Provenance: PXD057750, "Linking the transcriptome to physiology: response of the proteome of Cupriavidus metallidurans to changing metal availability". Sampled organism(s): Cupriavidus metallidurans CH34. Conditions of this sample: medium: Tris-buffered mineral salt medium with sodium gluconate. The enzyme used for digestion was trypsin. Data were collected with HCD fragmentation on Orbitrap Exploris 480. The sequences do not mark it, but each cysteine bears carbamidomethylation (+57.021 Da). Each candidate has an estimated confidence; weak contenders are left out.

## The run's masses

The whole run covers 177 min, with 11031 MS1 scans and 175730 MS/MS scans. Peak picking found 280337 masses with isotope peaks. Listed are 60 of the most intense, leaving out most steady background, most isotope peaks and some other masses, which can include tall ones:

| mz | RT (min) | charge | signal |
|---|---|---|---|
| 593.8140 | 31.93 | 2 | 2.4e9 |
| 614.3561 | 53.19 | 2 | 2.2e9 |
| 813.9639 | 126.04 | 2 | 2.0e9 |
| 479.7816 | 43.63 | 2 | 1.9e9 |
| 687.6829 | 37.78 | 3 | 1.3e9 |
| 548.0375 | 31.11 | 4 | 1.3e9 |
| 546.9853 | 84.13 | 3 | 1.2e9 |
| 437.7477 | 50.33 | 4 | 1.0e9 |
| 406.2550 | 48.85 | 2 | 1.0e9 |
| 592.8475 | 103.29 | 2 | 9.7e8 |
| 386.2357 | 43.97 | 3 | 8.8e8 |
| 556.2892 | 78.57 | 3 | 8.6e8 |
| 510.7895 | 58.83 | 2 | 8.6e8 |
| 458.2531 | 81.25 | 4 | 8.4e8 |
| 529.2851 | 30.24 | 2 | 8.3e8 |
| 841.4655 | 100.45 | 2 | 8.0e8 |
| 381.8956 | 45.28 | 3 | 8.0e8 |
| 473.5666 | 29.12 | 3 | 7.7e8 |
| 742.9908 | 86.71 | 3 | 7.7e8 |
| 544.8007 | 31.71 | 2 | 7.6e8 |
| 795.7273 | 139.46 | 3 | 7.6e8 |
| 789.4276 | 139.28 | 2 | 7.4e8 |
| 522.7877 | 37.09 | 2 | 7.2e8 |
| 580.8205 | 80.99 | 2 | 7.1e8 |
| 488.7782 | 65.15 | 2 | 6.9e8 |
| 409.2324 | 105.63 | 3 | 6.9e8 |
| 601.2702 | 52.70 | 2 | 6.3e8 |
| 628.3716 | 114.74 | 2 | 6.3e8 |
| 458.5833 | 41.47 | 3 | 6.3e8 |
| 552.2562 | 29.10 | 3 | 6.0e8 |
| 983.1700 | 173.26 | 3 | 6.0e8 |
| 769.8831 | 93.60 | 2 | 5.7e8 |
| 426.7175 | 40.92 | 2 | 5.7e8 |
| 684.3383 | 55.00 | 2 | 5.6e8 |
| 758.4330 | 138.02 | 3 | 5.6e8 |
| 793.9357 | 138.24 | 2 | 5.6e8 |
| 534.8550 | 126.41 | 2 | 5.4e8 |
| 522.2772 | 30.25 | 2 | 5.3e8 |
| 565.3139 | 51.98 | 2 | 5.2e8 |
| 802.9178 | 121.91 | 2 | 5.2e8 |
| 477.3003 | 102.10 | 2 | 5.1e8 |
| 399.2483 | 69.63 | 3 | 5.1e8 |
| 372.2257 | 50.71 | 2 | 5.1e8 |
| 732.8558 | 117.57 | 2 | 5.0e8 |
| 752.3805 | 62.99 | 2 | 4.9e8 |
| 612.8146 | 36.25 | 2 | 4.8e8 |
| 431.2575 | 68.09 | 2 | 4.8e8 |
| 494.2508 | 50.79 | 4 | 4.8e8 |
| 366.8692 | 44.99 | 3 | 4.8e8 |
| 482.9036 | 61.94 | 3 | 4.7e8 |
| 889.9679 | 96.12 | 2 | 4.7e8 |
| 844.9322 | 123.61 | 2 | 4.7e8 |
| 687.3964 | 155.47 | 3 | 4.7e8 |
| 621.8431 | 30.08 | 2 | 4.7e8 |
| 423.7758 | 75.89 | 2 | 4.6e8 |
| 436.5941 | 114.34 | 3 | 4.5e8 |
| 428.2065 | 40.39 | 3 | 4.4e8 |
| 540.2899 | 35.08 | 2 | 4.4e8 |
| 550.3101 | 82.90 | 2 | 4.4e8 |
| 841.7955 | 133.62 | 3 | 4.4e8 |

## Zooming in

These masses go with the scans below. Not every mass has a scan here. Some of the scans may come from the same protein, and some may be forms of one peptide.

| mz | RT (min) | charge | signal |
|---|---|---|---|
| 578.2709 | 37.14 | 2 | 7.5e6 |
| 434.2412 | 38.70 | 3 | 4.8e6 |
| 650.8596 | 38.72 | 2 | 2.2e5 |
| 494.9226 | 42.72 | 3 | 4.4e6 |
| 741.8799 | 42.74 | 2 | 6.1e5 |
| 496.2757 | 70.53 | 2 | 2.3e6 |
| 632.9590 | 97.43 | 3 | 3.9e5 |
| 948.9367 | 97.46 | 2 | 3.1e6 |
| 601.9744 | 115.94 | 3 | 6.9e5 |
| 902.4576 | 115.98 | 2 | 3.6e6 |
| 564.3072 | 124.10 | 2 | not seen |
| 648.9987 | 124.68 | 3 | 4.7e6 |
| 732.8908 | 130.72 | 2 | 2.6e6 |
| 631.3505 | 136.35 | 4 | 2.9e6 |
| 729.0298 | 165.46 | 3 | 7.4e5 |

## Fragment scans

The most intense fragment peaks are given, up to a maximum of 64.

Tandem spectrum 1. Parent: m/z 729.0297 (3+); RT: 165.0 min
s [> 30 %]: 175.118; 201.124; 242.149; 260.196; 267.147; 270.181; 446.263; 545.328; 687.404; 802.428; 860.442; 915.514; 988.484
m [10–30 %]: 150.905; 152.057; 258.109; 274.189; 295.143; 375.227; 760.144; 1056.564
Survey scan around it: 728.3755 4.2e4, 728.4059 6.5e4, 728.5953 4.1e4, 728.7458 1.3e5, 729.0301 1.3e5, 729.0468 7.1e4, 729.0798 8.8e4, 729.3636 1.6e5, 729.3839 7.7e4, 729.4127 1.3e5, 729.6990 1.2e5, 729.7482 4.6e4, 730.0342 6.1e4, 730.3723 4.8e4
Marked peaks:
y2 260.196
y3 375.227
y4 446.263
y5 545.328
y7 687.404
y8 802.428
y9 915.514
b2 295.143
a2 267.147
SI internal 201.124
AAV internal 242.149
DAA internal 258.109
Shortlist: {"FFETIEN(deam)GMSILDAAVADLK": 0.90}
Protein: Alanine--tRNA ligase (alaS, Q1LQ59)

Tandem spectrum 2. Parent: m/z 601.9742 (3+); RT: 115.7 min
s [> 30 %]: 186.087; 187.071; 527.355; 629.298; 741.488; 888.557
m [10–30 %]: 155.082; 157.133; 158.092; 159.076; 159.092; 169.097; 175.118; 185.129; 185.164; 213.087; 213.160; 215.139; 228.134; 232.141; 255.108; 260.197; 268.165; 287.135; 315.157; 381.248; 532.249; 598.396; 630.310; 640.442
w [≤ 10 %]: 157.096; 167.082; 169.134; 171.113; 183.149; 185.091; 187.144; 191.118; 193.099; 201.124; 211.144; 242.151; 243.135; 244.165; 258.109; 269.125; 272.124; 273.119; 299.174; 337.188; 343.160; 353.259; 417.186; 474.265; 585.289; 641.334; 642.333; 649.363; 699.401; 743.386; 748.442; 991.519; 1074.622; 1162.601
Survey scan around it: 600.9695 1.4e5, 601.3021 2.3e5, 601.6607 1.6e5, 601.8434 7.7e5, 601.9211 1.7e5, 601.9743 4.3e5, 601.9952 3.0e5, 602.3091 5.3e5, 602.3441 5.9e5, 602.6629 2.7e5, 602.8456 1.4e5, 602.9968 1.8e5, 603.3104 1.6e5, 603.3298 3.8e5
Marked peaks:
y1 175.118
y2 232.141
y5 532.249
y6 629.298
y6++ 315.157
y1-NH3 158.092
y5-NH3++ 258.109
Shortlist: {"ACSFLIVDGVIPGNEGR": 0.90}
Protein: Alanine--tRNA ligase (alaS, Q1LQ59)
Another precursor seems to contribute: GAGEFTLPGLLK (2+), giving b3 186.087, y2 260.197, y5 527.355, y6 640.442, y7 741.488, y8 888.557, y10 1074.622

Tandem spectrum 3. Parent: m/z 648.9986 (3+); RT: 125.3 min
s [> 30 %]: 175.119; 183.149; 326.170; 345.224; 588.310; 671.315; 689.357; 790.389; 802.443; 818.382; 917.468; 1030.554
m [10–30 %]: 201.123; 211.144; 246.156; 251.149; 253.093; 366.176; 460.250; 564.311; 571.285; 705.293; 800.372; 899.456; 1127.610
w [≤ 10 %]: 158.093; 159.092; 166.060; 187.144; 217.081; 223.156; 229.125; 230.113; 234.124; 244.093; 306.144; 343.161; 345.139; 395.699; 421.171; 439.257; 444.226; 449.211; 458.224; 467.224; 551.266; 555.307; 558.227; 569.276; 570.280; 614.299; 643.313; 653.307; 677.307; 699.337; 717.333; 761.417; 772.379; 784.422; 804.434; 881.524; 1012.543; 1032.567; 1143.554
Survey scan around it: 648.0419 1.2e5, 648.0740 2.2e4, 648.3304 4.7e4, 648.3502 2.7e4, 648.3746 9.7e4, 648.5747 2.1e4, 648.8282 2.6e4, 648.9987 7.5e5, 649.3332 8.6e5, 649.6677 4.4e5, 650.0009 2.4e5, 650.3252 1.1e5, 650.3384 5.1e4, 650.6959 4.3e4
Marked peaks:
y1 175.119
y2 246.156
y3 345.224
y4 460.250
y5 588.310
y6 689.357
y7 802.443
y8 917.468
y9 1030.554
y10 1127.610
y10++ 564.311
b2 251.149
b3 366.176
b4 467.224
b5 614.299
b6 671.315
b7 818.382
b8++ 458.224
b10 1143.554
y1-NH3 158.093
y5-NH3 571.285
y7-H2O 784.422
y8-H2O 899.456
y9-H2O 1012.543
y10-H2O++ 555.307
b4-H2O 449.211
b6-H2O 653.307
b7-H2O 800.372
a2 223.156
a7 790.389
PL-CO internal 183.149
PL internal 211.144
DT internal 217.081
TQ internal 230.113
QD internal 244.093
HD internal 253.093
TFG internal 306.144
PLD internal 326.170
QDV internal 343.161
TQD internal 345.139
DTFG internal 421.171
PLDL internal 439.257
Shortlist: {"LHDTFGFPLDLTQDVAR": 0.99}
Protein: Alanine--tRNA ligase (alaS, Q1LQ59)

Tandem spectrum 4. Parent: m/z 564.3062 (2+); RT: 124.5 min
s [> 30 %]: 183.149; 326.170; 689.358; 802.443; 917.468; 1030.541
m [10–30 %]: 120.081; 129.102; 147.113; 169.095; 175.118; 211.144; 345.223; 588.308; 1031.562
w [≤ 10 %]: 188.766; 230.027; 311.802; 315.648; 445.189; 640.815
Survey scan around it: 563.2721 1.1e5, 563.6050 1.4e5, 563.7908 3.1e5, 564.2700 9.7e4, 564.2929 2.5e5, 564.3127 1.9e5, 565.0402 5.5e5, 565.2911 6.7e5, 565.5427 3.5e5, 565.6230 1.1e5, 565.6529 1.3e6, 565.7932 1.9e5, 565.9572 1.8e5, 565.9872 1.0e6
Against scan 3, the neutral mass is about 817.38 Da lighter. Recurring here: scan 3's y1, y3, y5, y6, y7, y8 and y9. Moved by the same mass: that scan's b10 to 326.170 (b3 here).
Marked peaks:
y1 175.118
y3 345.223
y5 588.308
y6 689.358
y7 802.443
y8 917.468
y9 1030.541
b2 211.144
b3 326.170
a2 183.149
Shortlist: {"PLDLTQDVAR": 0.99}
Protein: Alanine--tRNA ligase (alaS, Q1LQ59)

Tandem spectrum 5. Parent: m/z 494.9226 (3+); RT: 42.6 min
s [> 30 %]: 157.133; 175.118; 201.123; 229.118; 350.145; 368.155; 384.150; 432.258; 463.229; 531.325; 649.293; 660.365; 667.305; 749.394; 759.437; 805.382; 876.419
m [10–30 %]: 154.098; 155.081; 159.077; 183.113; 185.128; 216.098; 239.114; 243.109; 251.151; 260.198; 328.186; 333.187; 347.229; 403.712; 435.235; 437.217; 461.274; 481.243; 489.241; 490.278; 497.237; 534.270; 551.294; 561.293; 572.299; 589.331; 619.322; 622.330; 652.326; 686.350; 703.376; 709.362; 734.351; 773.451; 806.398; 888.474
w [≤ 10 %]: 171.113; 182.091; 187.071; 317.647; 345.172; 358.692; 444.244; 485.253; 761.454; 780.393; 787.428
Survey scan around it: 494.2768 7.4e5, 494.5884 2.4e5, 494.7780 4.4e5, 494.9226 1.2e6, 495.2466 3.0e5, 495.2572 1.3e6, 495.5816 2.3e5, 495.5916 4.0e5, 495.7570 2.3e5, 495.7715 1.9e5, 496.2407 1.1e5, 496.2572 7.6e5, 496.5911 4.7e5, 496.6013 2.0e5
Marked peaks:
y2 260.198
y3 347.229
y4 461.274
y5 589.331
y6 703.376
b3 368.155
b4 481.243
b6 667.305
b7 780.393
y4-NH3 444.244
y6-NH3 686.350
b3-H2O 350.145
b4-H2O 463.229
b5-H2O 534.270
b6-H2O 649.293
b8-H2O 876.419
HIAD internal 437.217
Shortlist: {"ETHIADLNQNSLK": 0.99}
Protein: Alanine--tRNA ligase (alaS, Q1LQ59)

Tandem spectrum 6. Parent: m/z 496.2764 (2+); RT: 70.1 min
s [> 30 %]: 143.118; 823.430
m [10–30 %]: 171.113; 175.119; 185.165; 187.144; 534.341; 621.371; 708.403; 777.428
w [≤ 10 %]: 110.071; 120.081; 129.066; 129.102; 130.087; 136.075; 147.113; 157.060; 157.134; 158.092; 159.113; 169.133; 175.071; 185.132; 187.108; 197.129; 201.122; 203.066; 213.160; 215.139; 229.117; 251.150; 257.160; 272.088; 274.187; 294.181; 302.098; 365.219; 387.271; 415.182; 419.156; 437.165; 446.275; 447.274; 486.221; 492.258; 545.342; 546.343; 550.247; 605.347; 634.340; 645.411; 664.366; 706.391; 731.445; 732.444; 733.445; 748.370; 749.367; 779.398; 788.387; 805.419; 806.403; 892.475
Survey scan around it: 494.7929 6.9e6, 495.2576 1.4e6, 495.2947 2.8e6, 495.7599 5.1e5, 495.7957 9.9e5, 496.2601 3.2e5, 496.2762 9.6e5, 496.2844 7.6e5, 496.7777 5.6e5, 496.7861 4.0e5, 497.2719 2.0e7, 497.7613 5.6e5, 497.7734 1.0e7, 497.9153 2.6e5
Marked peaks:
y1 147.113
y2 294.181
y3 365.219
y6 664.366
y7 779.398
y8 892.475
b2 213.160
y1-H2O 129.102
y1-NH3 130.087
a2 185.165
imm(F) 120.081
Shortlist: {"VLDGELAFK": 0.90}
Protein: Alanine--tRNA ligase (alaS, Q1LQ59)
Another precursor seems to contribute: TIATLMSVR (2+), giving y1 175.119, b2 215.139, y2 274.187, y4 492.258, y5 605.347, y6 706.391, y7 777.428

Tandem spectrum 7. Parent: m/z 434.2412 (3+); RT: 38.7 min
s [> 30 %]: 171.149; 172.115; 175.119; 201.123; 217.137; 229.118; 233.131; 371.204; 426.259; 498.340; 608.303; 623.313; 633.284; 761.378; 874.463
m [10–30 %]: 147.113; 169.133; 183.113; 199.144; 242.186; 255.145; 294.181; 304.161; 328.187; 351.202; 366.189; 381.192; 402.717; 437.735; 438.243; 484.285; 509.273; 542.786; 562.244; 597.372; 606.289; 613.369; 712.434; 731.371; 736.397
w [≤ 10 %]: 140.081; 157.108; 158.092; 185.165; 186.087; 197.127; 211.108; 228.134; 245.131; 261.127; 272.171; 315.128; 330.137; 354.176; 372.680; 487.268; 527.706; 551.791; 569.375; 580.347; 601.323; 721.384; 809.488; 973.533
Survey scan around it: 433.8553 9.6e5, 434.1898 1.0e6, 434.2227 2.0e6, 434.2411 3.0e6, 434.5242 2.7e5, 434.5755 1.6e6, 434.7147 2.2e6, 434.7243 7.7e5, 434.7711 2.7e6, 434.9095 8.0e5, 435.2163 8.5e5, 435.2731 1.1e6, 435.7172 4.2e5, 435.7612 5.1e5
Marked peaks:
y1 175.119
y2 304.161
y4 562.244
y5 633.284
y6 761.378
y6++ 381.192
y7 874.463
y7++ 437.735
y8 973.533
y8++ 487.268
y9++ 551.791
y10++ 601.323
b2 199.144
b3 328.187
y1-H2O 157.108
y1-NH3 158.092
y6-NH3++ 372.680
y9-H2O++ 542.786
a2 171.149
Shortlist: {"VVEVLKAEEER": 0.99}
Protein: Alanine--tRNA ligase (alaS, Q1LQ59)
Another precursor seems to contribute: RVDILPR (2+), giving y2 272.171, b3 371.204, b4 484.285, y4 498.340, b5 597.372, y5 613.369, y6 712.434

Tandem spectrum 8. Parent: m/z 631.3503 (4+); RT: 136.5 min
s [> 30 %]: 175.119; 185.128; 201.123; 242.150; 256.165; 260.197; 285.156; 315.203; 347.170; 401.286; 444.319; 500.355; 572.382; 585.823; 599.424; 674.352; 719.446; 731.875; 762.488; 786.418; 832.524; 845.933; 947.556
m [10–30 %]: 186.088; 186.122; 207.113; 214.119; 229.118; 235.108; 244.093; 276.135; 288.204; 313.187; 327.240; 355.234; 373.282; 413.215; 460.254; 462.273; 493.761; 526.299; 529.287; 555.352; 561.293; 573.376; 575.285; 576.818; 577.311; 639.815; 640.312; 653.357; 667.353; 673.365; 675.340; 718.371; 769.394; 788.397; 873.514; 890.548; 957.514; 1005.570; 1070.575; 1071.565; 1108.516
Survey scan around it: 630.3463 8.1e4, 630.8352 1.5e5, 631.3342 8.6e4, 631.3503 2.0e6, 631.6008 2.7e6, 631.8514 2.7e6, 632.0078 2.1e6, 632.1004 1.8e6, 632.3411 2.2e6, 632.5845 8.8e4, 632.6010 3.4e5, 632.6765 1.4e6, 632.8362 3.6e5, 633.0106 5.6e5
Marked peaks:
y2 260.197
y3 373.282
y4 444.319
y5 572.382
y6 719.446
y7 832.524
y8 947.556
b2 185.128
b3 256.165
b4 355.234
b11++ 585.823
b12++ 667.353
b13++ 731.875
b15++ 845.933
y5-NH3 555.352
b11-H2O++ 576.818
b11-NH3++ 577.311
a4 327.240
QAL internal 313.187
FQA internal 347.170
LFQA internal 460.254
Shortlist: {"IAAVLQHVHSNYEIDLFQALIK": 0.99}
Protein: Alanine--tRNA ligase (alaS, Q1LQ59)
Another precursor seems to contribute: LQGNIESFDQYVVLLR (3+), giving y1 175.119, b2 242.150, y2 288.204, y3 401.286, b4 413.215, y4 500.355, b5 526.299, y5 599.424, y6 762.488, y7 890.548, y8 1005.570

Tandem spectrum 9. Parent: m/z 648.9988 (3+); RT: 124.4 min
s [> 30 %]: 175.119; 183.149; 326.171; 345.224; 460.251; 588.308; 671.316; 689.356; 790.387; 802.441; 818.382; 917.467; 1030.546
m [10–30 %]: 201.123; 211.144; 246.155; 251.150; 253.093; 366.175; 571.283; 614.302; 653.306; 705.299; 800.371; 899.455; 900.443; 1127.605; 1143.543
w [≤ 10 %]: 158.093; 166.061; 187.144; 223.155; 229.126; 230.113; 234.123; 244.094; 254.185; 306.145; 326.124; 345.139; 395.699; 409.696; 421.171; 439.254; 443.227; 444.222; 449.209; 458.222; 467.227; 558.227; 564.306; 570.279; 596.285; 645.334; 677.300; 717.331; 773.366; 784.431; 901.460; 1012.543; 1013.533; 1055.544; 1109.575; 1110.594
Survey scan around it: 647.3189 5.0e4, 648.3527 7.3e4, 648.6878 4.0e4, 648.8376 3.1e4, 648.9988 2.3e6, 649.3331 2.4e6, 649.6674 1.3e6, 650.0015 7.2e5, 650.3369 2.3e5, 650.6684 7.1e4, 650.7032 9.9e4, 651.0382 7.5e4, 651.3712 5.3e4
Same precursor as scan 3. Recurring here: scan 3's y4, y5, y6, y7, y8, y9, y10 and y10++.
Marked peaks:
y1 175.119
y2 246.155
y3 345.224
y4 460.251
y5 588.308
y6 689.356
y7 802.441
y8 917.467
y9 1030.546
y10 1127.605
y10++ 564.306
b2 251.150
b3 366.175
b4 467.227
b6 671.316
b7 818.382
b7++ 409.696
b8++ 458.222
b10 1143.543
y1-NH3 158.093
y2-NH3 229.126
y4-NH3 443.227
y5-NH3 571.283
y7-H2O 784.431
y8-H2O 899.455
y8-NH3 900.443
y9-H2O 1012.543
y9-NH3 1013.533
b4-H2O 449.209
b5-H2O 596.285
b6-H2O 653.306
b7-H2O 800.371
a2 223.155
a7 790.387
PL-CO internal 183.149
PL internal 211.144
TQ internal 230.113
QD internal 244.094
HD internal 253.093
TFG internal 306.145
PLD internal 326.171
TQD internal 345.139
DTFG internal 421.171
PLDL internal 439.254
Shortlist: {"LHDTFGFPLDLTQDVAR": 0.99}
Protein: Alanine--tRNA ligase (alaS, Q1LQ59)

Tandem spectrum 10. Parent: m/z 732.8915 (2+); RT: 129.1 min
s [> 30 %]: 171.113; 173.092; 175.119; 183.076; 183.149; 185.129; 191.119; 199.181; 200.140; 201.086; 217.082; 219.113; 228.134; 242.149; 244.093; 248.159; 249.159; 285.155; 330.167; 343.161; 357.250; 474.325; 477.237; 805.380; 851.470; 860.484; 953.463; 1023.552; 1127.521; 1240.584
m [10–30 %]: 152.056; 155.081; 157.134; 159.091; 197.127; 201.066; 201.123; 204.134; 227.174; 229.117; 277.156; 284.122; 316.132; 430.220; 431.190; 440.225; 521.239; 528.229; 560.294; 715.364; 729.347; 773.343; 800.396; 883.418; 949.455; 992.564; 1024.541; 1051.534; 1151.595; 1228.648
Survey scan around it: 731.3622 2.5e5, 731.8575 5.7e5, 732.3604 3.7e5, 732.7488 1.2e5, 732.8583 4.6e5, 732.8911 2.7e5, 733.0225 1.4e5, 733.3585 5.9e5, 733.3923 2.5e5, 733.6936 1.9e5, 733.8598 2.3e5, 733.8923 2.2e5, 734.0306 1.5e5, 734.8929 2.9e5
Marked peaks:
y2 248.159
y4 474.325
y7 860.484
y8 1023.552
y9 1151.595
b2 201.086
b2-H2O 183.076
a2 173.092
imm(W) 159.091
Shortlist: {"EAIQYAWELLTK": 0.99}
Protein: Alanine--tRNA ligase (alaS, Q1LQ59)

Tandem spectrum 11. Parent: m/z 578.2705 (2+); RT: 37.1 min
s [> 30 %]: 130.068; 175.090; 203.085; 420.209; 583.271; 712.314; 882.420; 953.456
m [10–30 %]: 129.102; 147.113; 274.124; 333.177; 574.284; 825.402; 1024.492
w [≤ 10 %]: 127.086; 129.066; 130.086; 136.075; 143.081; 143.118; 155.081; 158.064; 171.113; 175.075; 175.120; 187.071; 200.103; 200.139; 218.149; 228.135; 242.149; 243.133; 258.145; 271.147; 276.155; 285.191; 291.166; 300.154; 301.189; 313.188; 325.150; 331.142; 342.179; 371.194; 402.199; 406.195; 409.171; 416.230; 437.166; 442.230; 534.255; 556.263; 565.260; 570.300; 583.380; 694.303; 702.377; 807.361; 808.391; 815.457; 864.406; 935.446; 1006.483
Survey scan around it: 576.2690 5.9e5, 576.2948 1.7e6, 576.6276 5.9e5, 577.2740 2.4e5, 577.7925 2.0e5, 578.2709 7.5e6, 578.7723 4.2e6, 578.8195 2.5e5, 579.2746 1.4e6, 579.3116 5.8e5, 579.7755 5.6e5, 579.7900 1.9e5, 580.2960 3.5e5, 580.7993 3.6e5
Marked peaks:
y1 147.113
y2 276.155
y3 333.177
y4 420.209
y5 583.271
y6 712.314
y7 825.402
y8 882.420
y9 953.456
y10 1024.492
b2 203.085
b3 274.124
b4 331.142
y1-H2O 129.102
y1-NH3 130.086
y2-H2O 258.145
y4-H2O 402.199
y5-H2O 565.260
y6-H2O 694.303
y8-H2O 864.406
y9-H2O 935.446
y10-H2O 1006.483
a2 175.090
AG internal 129.066
AA internal 143.081
GL-CO internal 143.118
GL internal 171.113
GE internal 187.071
AAG internal 200.103
AGL internal 242.149
LE internal 243.133
GLE internal 300.154
AAGL internal 313.188
AGLE internal 371.194
LEY internal 406.195
EYSG internal 437.166
imm(Y) 136.075
Shortlist: {"MAAGLEYSGEK": 0.99}
Protein: Alanine--tRNA ligase (alaS, Q1LQ59)

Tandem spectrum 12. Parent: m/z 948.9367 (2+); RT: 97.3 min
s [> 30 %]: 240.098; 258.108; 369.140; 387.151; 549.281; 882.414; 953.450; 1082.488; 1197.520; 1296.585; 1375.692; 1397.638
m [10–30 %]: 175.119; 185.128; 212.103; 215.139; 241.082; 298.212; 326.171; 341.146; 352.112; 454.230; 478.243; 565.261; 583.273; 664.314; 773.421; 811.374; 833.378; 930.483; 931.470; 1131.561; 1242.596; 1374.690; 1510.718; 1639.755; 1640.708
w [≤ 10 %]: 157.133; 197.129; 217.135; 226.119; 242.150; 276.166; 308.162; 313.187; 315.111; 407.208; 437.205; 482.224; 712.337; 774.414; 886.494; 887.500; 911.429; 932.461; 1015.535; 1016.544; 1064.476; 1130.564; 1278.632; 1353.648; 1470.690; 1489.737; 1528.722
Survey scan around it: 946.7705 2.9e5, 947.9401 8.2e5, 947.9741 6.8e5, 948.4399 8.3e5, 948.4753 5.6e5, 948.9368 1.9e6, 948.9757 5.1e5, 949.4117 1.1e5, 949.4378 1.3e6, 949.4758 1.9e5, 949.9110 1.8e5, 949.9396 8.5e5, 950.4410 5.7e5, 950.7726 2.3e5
Marked peaks:
y1 175.119
y2 276.166
y3 407.208
y4 478.243
y5 549.281
y6 664.314
y7 811.374
y8 882.414
y9 953.450
y10 1082.488
y11 1197.520
y12 1296.585
y13 1397.638
y14 1510.718
y15 1639.755
b2 258.108
b3 387.151
y10-H2O 1064.476
b2-H2O 240.098
b2-NH3 241.082
b3-H2O 369.140
b4-H2O 482.224
b5-H2O 583.273
IT-H2O internal 197.129
IT internal 215.139
Shortlist: {"EQEITVDEAAFDAAMTR": 0.99}
Protein: Alanine--tRNA ligase (alaS, Q1LQ59)

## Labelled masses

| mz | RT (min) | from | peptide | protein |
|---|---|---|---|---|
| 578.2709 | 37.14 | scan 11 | MAAGLEYSGEK | alaS |
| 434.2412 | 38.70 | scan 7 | VVEVLKAEEER | alaS |
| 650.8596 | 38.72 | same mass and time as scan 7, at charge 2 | VVEVLKAEEER | alaS |
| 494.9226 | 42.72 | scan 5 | ETHIADLNQNSLK | alaS |
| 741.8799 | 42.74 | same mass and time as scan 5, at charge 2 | ETHIADLNQNSLK | alaS |
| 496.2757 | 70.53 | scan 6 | VLDGELAFK | alaS |
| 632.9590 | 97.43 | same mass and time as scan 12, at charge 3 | EQEITVDEAAFDAAMTR | alaS |
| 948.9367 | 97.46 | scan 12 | EQEITVDEAAFDAAMTR | alaS |
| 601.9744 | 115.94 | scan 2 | ACSFLIVDGVIPGNEGR | alaS |
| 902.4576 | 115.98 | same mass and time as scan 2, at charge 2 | ACSFLIVDGVIPGNEGR | alaS |
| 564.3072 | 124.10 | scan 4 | PLDLTQDVAR | alaS |
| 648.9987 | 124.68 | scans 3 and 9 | LHDTFGFPLDLTQDVAR | alaS |
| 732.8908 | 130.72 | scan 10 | EAIQYAWELLTK | alaS |
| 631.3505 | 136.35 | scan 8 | IAAVLQHVHSNYEIDLFQALIK | alaS |
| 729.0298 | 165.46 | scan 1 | FFETIEN(deam)GMSILDAAVADLK | alaS |

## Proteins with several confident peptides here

- Scans 1, 2, 3, 4, 5, 6, 7, 8, 9, 10, 11 and 12: 11 peptides of Alanine--tRNA ligase (alaS, Q1LQ59). These scans cover residues 104-115, 240-261, 266-278, 286-302, 352-382, 388-430 and 443-453 of its 874 residues.